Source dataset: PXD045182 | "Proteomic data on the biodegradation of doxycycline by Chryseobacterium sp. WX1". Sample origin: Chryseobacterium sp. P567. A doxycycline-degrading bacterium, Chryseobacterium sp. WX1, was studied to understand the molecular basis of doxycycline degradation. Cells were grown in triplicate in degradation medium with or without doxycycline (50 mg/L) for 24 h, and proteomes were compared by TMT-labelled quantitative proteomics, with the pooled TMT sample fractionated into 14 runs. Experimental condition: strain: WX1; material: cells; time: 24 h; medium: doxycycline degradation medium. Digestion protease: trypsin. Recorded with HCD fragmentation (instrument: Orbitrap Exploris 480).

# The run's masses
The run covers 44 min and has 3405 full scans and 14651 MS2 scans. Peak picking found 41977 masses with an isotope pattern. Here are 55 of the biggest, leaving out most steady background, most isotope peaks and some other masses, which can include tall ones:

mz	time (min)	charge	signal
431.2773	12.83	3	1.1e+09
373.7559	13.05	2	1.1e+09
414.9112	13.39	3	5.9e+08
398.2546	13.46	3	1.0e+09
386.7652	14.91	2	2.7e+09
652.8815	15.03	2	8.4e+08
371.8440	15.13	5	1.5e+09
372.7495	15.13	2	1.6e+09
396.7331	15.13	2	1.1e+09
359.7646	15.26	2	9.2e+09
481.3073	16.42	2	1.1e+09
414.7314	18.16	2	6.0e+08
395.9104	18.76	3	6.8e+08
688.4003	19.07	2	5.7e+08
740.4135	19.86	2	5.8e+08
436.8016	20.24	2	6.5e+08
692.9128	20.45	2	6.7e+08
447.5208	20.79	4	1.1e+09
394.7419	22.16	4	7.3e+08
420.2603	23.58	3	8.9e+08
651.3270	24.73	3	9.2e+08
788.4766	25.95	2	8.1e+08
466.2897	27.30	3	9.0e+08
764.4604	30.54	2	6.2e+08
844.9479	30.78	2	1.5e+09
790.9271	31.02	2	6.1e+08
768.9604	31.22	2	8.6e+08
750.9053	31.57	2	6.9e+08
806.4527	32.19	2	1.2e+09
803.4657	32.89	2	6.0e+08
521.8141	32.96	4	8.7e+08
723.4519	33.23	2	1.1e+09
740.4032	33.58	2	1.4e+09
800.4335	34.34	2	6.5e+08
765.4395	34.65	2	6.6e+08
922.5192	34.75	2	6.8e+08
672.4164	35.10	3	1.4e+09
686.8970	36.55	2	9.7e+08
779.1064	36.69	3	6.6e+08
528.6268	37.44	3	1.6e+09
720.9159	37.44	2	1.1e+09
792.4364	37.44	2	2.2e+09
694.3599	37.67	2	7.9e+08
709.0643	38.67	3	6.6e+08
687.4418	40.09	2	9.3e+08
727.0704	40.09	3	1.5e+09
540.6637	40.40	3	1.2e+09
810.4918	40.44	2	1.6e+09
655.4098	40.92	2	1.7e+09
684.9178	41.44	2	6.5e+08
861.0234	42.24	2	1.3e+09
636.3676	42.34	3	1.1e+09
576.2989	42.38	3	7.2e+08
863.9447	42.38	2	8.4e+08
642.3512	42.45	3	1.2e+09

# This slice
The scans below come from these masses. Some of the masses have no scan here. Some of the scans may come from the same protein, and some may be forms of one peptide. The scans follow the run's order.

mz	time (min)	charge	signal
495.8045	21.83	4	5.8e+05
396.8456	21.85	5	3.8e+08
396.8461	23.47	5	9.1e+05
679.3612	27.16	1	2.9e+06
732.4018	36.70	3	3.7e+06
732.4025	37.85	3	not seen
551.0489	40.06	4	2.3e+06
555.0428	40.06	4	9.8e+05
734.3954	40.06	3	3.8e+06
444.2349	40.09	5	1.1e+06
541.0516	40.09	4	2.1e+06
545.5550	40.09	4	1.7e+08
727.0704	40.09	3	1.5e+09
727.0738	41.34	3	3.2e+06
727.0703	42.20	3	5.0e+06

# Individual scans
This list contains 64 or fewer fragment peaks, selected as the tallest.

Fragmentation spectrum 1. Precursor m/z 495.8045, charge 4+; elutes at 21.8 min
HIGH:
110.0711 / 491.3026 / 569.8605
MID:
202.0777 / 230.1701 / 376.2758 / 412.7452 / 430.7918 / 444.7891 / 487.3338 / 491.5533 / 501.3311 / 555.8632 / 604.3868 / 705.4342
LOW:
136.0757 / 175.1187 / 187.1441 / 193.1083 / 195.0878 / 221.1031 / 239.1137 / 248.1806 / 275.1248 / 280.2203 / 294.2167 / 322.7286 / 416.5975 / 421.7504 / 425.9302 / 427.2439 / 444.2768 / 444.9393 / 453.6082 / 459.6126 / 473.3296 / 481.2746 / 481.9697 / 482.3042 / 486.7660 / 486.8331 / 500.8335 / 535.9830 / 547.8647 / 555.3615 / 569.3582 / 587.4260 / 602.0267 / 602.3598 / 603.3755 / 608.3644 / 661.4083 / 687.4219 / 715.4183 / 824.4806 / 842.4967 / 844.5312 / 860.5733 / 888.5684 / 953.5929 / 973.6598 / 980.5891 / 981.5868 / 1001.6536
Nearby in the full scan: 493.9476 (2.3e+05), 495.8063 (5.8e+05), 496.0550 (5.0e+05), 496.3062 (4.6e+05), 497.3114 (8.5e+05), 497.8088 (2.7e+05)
Plausible peptides:
  [TMT6plex]-K[TMT6plex]GPFIHHTLDK[TMT6plex], 0.99
From: Small ribosomal subunit protein uS19 (rpsS, A0A0N0IVC5, Chryseobacterium indologenes)
Assignments: 110.0711 is imm(H), 491.3026 is y2, 569.8605 is b6++, 501.3311 is b5++, 705.4342 is y4, 376.2758 is y1, 444.7891 is b4++, 604.3868 is y3, 412.7452 is y5-H2O++, 491.5533 is precursor-NH3++++, 230.1701 is tag ion, 1001.6536 is b5, 421.7504 is y5++, 239.1137 is internal-HT, 888.5684 is b4, 973.6598 is a5, 459.6126 is b8+++, 824.4806 is y5-H2O, 275.1248 is internal-HH, 687.4219 is y4-H2O, 425.9302 is b7+++, 587.4260 is b1, 860.5733 is a4, 294.2167 is b1++, 842.4967 is y5, 322.7286 is b2++, 481.2746 is y6-H2O++, 221.1031 is internal-HT-H2O

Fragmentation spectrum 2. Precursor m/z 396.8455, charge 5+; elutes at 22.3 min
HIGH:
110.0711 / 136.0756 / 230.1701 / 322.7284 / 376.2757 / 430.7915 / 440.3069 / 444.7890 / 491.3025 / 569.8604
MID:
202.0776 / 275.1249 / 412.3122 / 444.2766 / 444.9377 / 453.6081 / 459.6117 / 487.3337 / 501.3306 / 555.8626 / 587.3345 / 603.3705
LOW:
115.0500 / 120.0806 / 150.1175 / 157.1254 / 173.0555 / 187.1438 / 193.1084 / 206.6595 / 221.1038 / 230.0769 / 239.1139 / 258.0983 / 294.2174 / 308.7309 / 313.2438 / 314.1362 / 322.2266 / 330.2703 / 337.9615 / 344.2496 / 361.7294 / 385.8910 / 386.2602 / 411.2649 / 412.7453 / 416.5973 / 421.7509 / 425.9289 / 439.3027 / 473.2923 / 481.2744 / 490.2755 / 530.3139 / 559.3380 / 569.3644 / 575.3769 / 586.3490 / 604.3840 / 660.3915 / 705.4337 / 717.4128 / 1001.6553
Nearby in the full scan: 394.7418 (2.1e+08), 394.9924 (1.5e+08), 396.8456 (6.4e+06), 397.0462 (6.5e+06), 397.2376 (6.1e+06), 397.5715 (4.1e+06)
The same neutral mass as scan 1, in a different charge state and at about the same time. Recurring here: scan 1's b6++, b7+++, b8+++, y1, y2, y3, y4 and y5++.
Plausible peptides:
  [TMT6plex]-K[TMT6plex]GPFIHHTLDK[TMT6plex], 0.99
From: Small ribosomal subunit protein uS19 (rpsS, A0A0N0IVC5, Chryseobacterium indologenes)
Assignments: 110.0711 is imm(H), 230.1701 is tag ion, 569.8604 is b6++, 322.7284 is b2++, 491.3025 is y2, 376.2757 is y1, 444.7890 is b4++, 501.3306 is b5++, 459.6117 is b8+++, 275.1249 is internal-HH, 473.2923 is y2-H2O, 425.9289 is b7+++, 705.4337 is y4, 604.3840 is y3, 1001.6553 is b5, 120.0806 is imm(F), 239.1139 is internal-HT, 412.7453 is y5-H2O++, 481.2744 is y6-H2O++, 490.2755 is y6++, 421.7509 is y5++, 294.2174 is b1++, 221.1038 is internal-HT-H2O

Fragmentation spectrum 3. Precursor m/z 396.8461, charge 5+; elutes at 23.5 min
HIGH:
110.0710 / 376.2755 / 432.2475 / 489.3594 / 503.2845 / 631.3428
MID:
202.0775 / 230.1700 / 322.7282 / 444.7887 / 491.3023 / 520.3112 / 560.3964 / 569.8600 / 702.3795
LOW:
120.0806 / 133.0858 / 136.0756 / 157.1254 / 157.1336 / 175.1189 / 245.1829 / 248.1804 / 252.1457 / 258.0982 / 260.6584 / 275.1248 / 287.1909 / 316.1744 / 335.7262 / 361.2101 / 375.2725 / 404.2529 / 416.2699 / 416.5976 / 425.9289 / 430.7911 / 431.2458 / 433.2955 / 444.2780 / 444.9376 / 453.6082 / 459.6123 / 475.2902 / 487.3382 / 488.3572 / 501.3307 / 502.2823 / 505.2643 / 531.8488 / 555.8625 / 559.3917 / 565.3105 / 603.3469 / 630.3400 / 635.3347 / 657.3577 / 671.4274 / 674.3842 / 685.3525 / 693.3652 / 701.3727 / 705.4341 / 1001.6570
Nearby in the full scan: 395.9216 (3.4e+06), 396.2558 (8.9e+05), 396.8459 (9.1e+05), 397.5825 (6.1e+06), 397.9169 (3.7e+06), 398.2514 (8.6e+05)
The same precursor as scan 2. Shared peaks include that scan's b5, b5++, b6++, b7+++, b8+++, y1, y2 and y4.
Plausible peptides:
  [TMT6plex]-K[TMT6plex]GPFIHHTLDK[TMT6plex], 0.99
From: Small ribosomal subunit protein uS19 (rpsS, A0A0N0IVC5, Chryseobacterium indologenes)
Assignments: 376.2755 is y1, 110.0710 is imm(H), 569.8600 is b6++, 230.1700 is tag ion, 322.7282 is b2++, 491.3023 is y2, 444.7887 is b4++, 501.3307 is b5++, 459.6123 is b8+++, 120.0806 is imm(F), 705.4341 is y4, 425.9289 is b7+++, 1001.6570 is b5

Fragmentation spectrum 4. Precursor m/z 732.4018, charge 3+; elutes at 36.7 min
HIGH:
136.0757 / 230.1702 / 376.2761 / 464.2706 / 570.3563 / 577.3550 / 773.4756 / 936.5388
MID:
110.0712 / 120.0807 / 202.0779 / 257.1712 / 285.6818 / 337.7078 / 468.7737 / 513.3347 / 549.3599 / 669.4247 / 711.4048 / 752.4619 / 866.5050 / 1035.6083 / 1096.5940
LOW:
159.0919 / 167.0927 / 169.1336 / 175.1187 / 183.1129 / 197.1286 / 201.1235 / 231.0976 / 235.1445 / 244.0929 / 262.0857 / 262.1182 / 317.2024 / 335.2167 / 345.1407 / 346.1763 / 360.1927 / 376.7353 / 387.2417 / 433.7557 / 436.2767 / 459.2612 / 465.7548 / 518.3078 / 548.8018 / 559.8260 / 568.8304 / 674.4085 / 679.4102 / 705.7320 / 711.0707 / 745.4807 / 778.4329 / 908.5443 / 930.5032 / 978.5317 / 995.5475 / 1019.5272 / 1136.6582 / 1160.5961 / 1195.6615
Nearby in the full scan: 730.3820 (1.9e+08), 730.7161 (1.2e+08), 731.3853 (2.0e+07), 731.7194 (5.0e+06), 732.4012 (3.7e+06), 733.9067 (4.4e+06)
Plausible peptides:
  [TMT6plex]-SFIPVYVTENM[Oxidation]VGHK[TMT6plex], 0.99
From: Small ribosomal subunit protein uS19 (rpsS, A0A0N0IVC5, Chryseobacterium indologenes)
Assignments: 577.3550 is b3, 773.4756 is b5, 136.0757 is imm(Y), 570.3563 is y3, 376.2761 is y1, 936.5388 is b6, 230.1702 is tag ion, 464.2706 is b2, 513.3347 is y2, 669.4247 is y4, 1035.6083 is b7, 110.0712 is imm(H), 257.1712 is y2++, 1096.5940 is y8-CH4SO, 866.5050 is y6-CH4SO, 120.0807 is imm(F), 285.6818 is y3++, 549.3599 is a3, 752.4619 is y5-CH4SO, 711.4048 is precursor-CH4SO+++ 13C, 745.4807 is a5, 908.5443 is a6, 360.1927 is internal-PVY, 995.5475 is y7-CH4SO, 197.1286 is internal-PV, 317.2024 is b1, 169.1336 is internal-PV-CO, 674.4085 is b4, 465.7548 is y6++, 244.0929 is internal-EN, 711.0707 is precursor-CH4SO+++, 436.2767 is a2, 262.0857 is internal-NM[Oxidation], 335.2167 is y4++, 1160.5961 is y8, 201.1235 is internal-VT, 1136.6582 is b8, 231.0976 is internal-TE, 930.5032 is y6, 183.1129 is internal-VT-H2O, 433.7557 is y6-CH4SO++, 345.1407 is internal-TEN, 459.2612 is internal-PVYV, 1195.6615 is y9-CH4SO

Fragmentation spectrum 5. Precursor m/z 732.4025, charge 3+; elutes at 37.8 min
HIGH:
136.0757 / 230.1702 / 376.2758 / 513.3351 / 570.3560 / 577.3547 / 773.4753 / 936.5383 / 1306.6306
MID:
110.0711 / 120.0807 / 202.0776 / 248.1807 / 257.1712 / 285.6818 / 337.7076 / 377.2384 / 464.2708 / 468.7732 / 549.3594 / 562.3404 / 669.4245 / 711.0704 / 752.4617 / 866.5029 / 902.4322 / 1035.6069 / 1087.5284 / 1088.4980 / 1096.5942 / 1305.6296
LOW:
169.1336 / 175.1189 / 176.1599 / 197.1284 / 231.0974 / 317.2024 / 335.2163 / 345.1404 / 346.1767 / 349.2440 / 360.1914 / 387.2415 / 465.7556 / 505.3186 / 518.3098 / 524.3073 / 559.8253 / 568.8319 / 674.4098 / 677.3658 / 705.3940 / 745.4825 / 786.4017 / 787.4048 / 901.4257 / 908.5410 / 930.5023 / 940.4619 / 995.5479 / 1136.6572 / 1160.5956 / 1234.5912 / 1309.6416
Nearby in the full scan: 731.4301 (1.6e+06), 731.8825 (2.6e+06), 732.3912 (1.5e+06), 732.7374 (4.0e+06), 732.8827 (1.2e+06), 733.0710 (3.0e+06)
The same precursor as scan 4. The peaks in common include scan 4's y2++, y3, y3++, y4, y4++, y6, y6++ and y8.
Plausible peptides:
  [TMT6plex]-SFIPVYVTENM[Oxidation]VGHK[TMT6plex], 0.99
From: Small ribosomal subunit protein uS19 (rpsS, A0A0N0IVC5, Chryseobacterium indologenes)
Assignments: 577.3547 is b3, 376.2758 is y1, 773.4753 is b5, 230.1702 is tag ion, 570.3560 is y3, 136.0757 is imm(Y), 936.5383 is b6, 513.3351 is y2, 464.2708 is b2, 669.4245 is y4, 1035.6069 is b7, 110.0711 is imm(H), 1096.5942 is y8-CH4SO, 120.0807 is imm(F), 257.1712 is y2++, 549.3594 is a3, 752.4617 is y5-CH4SO, 285.6818 is y3++, 866.5029 is y6-CH4SO, 711.0704 is precursor-CH4SO+++, 745.4825 is a5, 335.2163 is y4++, 317.2024 is b1, 995.5479 is y7-CH4SO, 360.1914 is internal-PVY, 908.5410 is a6, 169.1336 is internal-PV-CO, 197.1284 is internal-PV, 674.4098 is b4, 1136.6572 is b8, 345.1404 is internal-TEN, 1160.5956 is y8, 465.7556 is y6++, 930.5023 is y6, 231.0974 is internal-TE

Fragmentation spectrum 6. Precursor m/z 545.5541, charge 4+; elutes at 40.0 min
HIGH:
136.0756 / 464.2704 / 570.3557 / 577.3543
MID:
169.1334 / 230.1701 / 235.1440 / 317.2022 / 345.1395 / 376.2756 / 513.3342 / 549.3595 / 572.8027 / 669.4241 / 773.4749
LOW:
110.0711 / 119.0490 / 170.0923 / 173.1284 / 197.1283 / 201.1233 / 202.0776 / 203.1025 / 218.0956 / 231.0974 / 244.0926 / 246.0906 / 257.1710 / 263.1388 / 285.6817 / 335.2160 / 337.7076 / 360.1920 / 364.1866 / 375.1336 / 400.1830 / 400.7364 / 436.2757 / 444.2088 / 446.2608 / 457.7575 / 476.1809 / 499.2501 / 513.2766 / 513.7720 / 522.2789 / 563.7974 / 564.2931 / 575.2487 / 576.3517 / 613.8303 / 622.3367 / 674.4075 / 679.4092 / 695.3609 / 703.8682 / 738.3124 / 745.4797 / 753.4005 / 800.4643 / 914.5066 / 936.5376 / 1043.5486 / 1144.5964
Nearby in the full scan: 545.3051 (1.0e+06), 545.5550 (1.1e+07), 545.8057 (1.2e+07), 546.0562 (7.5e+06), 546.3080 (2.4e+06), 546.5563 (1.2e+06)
Relative to scan 4, this peptide measures about 16.00 Da lighter. The peaks in common include scan 4's b6, y1, y2, y2++, y3, y3++, y4 and y4++. Shifted by that mass, divided by the ion's charge: that scan's y6 to 914.5066, y6++ to 457.7575, y8 to 1144.5964.
Plausible peptides:
  [TMT6plex]-SFIPVYVTENMVGHK[TMT6plex], 0.99
From: Small ribosomal subunit protein uS19 (rpsS, A0A0N0IVC5, Chryseobacterium indologenes)
Assignments: 577.3543 is b3, 136.0756 is imm(Y), 570.3557 is y3, 464.2704 is b2, 773.4749 is b5, 376.2756 is y1, 669.4241 is y4, 572.8027 is y8++, 169.1334 is internal-PV-CO, 513.3342 is y2, 235.1440 is internal-VY-CO, 549.3595 is a3, 230.1701 is tag ion, 345.1395 is internal-TEN, 317.2022 is b1, 622.3367 is y9++, 703.8682 is y10++, 436.2757 is a2, 197.1283 is internal-PV, 457.7575 is y6++, 285.6817 is y3++, 800.4643 is y5, 263.1388 is internal-VY, 231.0974 is internal-TE, 914.5066 is y6, 745.4797 is a5, 936.5376 is b6, 1144.5964 is y8, 522.2789 is y7++, 257.1710 is y2++, 335.2160 is y4++, 476.1809 is internal-TENM, 674.4075 is b4, 360.1920 is internal-PVY, 244.0926 is internal-EN, 1043.5486 is y7, 246.0906 is internal-NM, 203.1025 is internal-TE-CO, 400.7364 is y5++, 201.1233 is internal-VT, 110.0711 is imm(H), 444.2088 is internal-VTEN, 375.1336 is internal-ENM, 446.2608 is b2-H2O, 695.3609 is y10-NH3++, 218.0956 is internal-NM-CO, 564.2931 is y8-NH3++, 364.1866 is internal-YVT, 173.1284 is internal-VT-CO, 563.7974 is y8-H2O++, 513.2766 is y7-H2O++, 753.4005 is y11++

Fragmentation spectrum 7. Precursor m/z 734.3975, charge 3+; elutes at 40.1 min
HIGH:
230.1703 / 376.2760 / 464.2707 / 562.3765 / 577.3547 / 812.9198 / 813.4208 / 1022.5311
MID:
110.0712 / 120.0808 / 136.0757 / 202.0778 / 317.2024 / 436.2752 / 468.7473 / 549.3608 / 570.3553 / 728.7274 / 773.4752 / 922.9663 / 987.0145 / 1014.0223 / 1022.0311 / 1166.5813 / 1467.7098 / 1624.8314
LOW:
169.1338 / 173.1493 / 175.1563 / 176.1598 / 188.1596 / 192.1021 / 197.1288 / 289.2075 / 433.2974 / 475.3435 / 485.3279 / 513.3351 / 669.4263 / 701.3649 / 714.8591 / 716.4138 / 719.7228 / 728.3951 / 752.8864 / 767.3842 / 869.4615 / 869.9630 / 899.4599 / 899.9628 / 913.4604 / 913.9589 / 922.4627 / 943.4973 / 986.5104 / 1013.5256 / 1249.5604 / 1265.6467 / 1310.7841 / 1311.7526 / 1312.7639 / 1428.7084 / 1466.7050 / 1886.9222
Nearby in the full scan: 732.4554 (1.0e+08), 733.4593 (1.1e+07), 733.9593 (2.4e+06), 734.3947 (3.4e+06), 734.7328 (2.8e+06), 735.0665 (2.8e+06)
Against scan 6, the neutral mass is about 21.98 Da heavier. Recurring here: that scan's b1, b2, b3, b5, y1, y2, y3 and y4. Shifted by that mass, divided by the ion's charge: that scan's y8 to 1166.5813, y10++ to 714.8591.
Plausible peptides:
  [TMT6plex]-SFIPVYVTENMVGHK[TMT6plex] plus a sodium ion in place of a proton (+21.982 Da), site not determined, 0.90
From: Small ribosomal subunit protein uS19 (rpsS, A0A0N0IVC5, Chryseobacterium indologenes)
Assignments: 230.1703 is tag ion, 376.2760 is y1, 577.3547 is b3, 813.4208 is y12++ 13C, 464.2707 is b2, 812.9198 is y12++, 1624.8314 is y12, 317.2024 is b1, 136.0757 is imm(Y), 120.0808 is imm(F), 549.3608 is a3, 728.7274 is precursor-NH3+++, 110.0712 is imm(H), 570.3553 is y3, 1166.5813 is y8, 773.4752 is b5, 436.2752 is a2, 913.9589 is b14++ 13C, 289.2075 is a1, 1428.7084 is y10, 869.9630 is y13++ 13C, 513.3351 is y2, 869.4615 is y13++, 728.3951 is precursor-H2O+++, 714.8591 is y10++, 169.1338 is internal-PV-CO, 1265.6467 is y9, 197.1288 is internal-PV, 913.4604 is b14++, 669.4263 is y4

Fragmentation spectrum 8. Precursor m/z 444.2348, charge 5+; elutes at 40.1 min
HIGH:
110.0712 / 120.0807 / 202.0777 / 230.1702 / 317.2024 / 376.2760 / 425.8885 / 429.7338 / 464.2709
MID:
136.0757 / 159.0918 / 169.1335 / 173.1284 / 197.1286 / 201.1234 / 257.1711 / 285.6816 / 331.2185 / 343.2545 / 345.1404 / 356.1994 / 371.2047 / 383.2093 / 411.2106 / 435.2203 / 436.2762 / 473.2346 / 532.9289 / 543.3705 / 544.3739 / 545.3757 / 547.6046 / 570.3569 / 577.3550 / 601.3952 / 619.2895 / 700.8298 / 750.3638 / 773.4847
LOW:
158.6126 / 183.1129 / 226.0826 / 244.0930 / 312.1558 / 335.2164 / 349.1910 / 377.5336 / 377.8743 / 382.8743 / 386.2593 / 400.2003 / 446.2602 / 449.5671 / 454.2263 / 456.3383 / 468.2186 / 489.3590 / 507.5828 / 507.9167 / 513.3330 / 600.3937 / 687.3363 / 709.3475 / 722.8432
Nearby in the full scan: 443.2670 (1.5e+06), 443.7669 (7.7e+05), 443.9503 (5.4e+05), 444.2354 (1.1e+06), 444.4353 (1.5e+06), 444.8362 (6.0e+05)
Relative to scan 6, the neutral mass is about 37.95 Da heavier. The peaks in common include that scan's b2, b3, y1, y2, y2++, y3, y3++ and y4++. Shifted by that mass, divided by the ion's charge: that scan's y10++ to 722.8432.
Plausible peptides:
  [TMT6plex]-SFIPVYVTENMVGHK[TMT6plex] + a calcium ion in place of two protons (+37.947 Da) (site open), 0.90
From: Small ribosomal subunit protein uS19 (rpsS, A0A0N0IVC5, Chryseobacterium indologenes)
Assignments: 464.2709 is b2, 376.2760 is y1, 230.1702 is tag ion, 110.0712 is imm(H), 317.2024 is b1, 120.0807 is imm(F), 257.1711 is y2++, 169.1335 is internal-PV-CO, 547.6046 is y12+++, 436.2762 is a2, 577.3550 is b3, 136.0757 is imm(Y), 570.3569 is y3, 197.1286 is internal-PV, 285.6816 is y3++, 173.1284 is internal-VT-CO, 201.1234 is internal-VT, 722.8432 is y10++, 335.2164 is y4++, 183.1129 is internal-VT-H2O, 446.2602 is b2-H2O, 513.3330 is y2

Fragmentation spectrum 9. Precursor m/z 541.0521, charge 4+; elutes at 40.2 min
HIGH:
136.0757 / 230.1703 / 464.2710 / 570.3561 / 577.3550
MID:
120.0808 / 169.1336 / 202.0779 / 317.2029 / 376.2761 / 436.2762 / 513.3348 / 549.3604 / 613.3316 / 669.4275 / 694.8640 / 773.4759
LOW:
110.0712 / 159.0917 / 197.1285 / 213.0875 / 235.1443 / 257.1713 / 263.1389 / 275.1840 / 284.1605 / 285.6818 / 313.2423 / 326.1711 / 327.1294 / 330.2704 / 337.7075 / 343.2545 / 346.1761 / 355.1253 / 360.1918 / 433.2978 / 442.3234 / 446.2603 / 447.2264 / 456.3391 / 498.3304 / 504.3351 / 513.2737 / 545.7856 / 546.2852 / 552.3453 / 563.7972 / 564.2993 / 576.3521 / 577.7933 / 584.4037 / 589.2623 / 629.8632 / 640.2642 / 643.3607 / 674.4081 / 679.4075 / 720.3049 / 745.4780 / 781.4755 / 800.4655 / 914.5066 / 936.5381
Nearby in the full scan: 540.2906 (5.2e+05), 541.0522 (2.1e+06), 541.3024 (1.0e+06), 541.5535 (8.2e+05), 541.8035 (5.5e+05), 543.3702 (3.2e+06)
Against scan 6, this peptide measures about 18.01 Da lighter. The peaks in common include scan 6's y1, y2, y2++, y3, y3++, y4, y5 and y6. Shifted by that mass, divided by the ion's charge: that scan's y7++ to 513.2737, y8++ to 563.7972, y9++ to 613.3316, y10++ to 694.8640.
Plausible peptides:
  [TMT6plex]-SFIPVYVTE[Dehydrated]NMVGHK[TMT6plex], 0.60
  [TMT6plex]-SFIPVYVT[Dehydrated]ENMVGHK[TMT6plex], 0.30
Too few site-determining ions to place the modification firmly.
From: Small ribosomal subunit protein uS19 (rpsS, A0A0N0IVC5, Chryseobacterium indologenes)
Assignments under the best match: 577.3550 is b3, 464.2710 is b2, 136.0757 is imm(Y), 570.3561 is y3, 230.1703 is tag ion, 376.2761 is y1, 169.1336 is internal-PV-CO, 773.4759 is b5, 549.3604 is a3, 513.3348 is y2, 669.4275 is y4, 317.2029 is b1, 694.8640 is y10++, 436.2762 is a2, 120.0808 is imm(F), 613.3316 is y9++, 110.0712 is imm(H), 197.1285 is internal-PV, 235.1443 is internal-VY-CO, 285.6818 is y3++, 257.1713 is y2++, 914.5066 is y6, 745.4780 is a5, 564.2993 is y8++ 13C, 552.3453 is y3-H2O, 800.4655 is y5, 263.1389 is internal-VY, 563.7972 is y8++, 446.2603 is b2-H2O, 213.0875 is internal-TE[Dehydrated], 513.2737 is y7++, 327.1294 is internal-TE[Dehydrated]N, 674.4081 is b4, 360.1918 is internal-PVY, 936.5381 is b6

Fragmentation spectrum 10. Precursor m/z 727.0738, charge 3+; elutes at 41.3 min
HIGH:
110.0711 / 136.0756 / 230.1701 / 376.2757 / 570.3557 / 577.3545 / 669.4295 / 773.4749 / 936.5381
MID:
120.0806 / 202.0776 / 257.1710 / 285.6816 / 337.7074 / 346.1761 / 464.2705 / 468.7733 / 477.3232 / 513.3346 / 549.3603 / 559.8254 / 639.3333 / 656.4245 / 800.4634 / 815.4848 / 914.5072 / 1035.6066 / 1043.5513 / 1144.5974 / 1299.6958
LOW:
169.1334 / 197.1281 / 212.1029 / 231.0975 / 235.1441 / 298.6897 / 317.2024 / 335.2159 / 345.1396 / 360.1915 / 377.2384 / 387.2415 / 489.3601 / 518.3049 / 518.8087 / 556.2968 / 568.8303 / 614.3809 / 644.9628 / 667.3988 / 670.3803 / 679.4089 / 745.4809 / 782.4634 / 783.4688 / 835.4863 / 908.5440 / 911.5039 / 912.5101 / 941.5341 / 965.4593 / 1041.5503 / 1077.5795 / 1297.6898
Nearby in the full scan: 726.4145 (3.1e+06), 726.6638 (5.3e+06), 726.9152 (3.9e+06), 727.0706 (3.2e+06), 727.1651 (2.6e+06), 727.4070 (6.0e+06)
Same neutral mass as scan 6, at another charge. Recurring here: scan 6's y3, y3++, y4, y4++, y5, y6, y7 and y8.
Plausible peptides:
  [TMT6plex]-SFIPVYVTENMVGHK[TMT6plex], 0.99
From: Small ribosomal subunit protein uS19 (rpsS, A0A0N0IVC5, Chryseobacterium indologenes)
Assignments: 136.0756 is imm(Y), 577.3545 is b3, 773.4749 is b5, 570.3557 is y3, 230.1701 is tag ion, 376.2757 is y1, 936.5381 is b6, 110.0711 is imm(H), 669.4295 is y4, 513.3346 is y2, 464.2705 is b2, 257.1710 is y2++, 1035.6066 is b7, 120.0806 is imm(F), 914.5072 is y6, 285.6816 is y3++, 800.4634 is y5, 1144.5974 is y8, 549.3603 is a3, 1043.5513 is y7, 335.2159 is y4++, 345.1396 is internal-TEN, 745.4809 is a5, 231.0975 is internal-TE, 360.1915 is internal-PVY, 197.1281 is internal-PV, 317.2024 is b1, 908.5440 is a6, 169.1334 is internal-PV-CO

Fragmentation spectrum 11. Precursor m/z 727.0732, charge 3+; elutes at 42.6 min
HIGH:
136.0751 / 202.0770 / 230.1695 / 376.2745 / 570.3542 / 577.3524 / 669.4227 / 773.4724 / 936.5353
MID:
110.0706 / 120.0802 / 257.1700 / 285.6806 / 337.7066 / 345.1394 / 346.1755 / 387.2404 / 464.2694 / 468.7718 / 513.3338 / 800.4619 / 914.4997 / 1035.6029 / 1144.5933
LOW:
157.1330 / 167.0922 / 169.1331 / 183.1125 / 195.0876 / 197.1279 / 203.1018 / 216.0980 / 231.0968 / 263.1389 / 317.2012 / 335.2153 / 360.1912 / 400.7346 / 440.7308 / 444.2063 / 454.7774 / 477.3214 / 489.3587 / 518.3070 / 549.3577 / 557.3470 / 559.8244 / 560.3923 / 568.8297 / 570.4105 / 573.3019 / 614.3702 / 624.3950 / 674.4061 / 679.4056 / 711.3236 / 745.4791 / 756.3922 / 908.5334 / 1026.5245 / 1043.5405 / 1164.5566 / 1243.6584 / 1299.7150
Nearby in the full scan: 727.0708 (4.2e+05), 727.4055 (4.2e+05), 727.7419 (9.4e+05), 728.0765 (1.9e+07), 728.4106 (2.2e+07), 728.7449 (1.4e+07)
The same precursor as scan 10. The peaks in common include scan 10's y3, y3++, y4, y4++, y5, y6, y7 and y8.
Plausible peptides:
  [TMT6plex]-SFIPVYVTENMVGHK[TMT6plex], 0.99
From: Small ribosomal subunit protein uS19 (rpsS, A0A0N0IVC5, Chryseobacterium indologenes)
Assignments: 773.4724 is b5, 577.3524 is b3, 136.0751 is imm(Y), 570.3542 is y3, 376.2745 is y1, 936.5353 is b6, 230.1695 is tag ion, 669.4227 is y4, 513.3338 is y2, 464.2694 is b2, 257.1700 is y2++, 1035.6029 is b7, 110.0706 is imm(H), 285.6806 is y3++, 120.0802 is imm(F), 345.1394 is internal-TEN, 914.4997 is y6, 1144.5933 is y8, 800.4619 is y5, 335.2153 is y4++, 197.1279 is internal-PV, 549.3577 is a3, 1043.5405 is y7, 231.0968 is internal-TE, 745.4791 is a5, 360.1912 is internal-PVY, 169.1331 is internal-PV-CO, 400.7346 is y5++, 317.2012 is b1, 195.0876 is internal-GH, 1026.5245 is y7-NH3, 444.2063 is internal-VTEN, 263.1389 is internal-VY, 674.4061 is b4, 203.1018 is internal-TE-CO, 167.0922 is internal-GH-CO, 1243.6584 is y9

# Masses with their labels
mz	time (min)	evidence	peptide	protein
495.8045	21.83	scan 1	[TMT6plex]-K[TMT6plex]GPFIHHTLDK[TMT6plex]	rpsS
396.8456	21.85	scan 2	[TMT6plex]-K[TMT6plex]GPFIHHTLDK[TMT6plex]	rpsS
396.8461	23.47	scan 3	[TMT6plex]-K[TMT6plex]GPFIHHTLDK[TMT6plex]	rpsS
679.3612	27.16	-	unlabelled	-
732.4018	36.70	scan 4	[TMT6plex]-SFIPVYVTENM[Oxidation]VGHK[TMT6plex]	rpsS
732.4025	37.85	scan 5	[TMT6plex]-SFIPVYVTENM[Oxidation]VGHK[TMT6plex]	rpsS
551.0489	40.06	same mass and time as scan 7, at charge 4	[TMT6plex]-SFIPVYVTENMVGHK[TMT6plex] with a sodium ion in place of a proton (+21.982 Da) (unlocalised)	rpsS
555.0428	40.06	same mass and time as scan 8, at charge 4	[TMT6plex]-SFIPVYVTENMVGHK[TMT6plex] and a calcium ion in place of two protons (+37.947 Da), position not fixed by the fragments	rpsS
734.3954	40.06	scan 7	[TMT6plex]-SFIPVYVTENMVGHK[TMT6plex], carrying a sodium ion in place of a proton (+21.982 Da) at an undetermined site	rpsS
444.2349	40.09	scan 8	[TMT6plex]-SFIPVYVTENMVGHK[TMT6plex] + a calcium ion in place of two protons (+37.947 Da) (site open)	rpsS
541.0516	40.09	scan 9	[TMT6plex]-SFIPVYVTE[Dehydrated]NMVGHK[TMT6plex] (site uncertain)	rpsS
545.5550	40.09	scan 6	[TMT6plex]-SFIPVYVTENMVGHK[TMT6plex]	rpsS
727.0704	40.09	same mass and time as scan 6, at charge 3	[TMT6plex]-SFIPVYVTENMVGHK[TMT6plex]	rpsS
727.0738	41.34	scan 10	[TMT6plex]-SFIPVYVTENMVGHK[TMT6plex]	rpsS
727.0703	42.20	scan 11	[TMT6plex]-SFIPVYVTENMVGHK[TMT6plex]	rpsS

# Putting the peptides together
- Scans 1, 2, 3, 4, 5, 6, 7, 8, 9, 10 and 11: 2 peptides of Small ribosomal subunit protein uS19 (rpsS, A0A0N0IVC5, Chryseobacterium indologenes). These scans cover residues 7-17 and 56-70 of its 92 residues.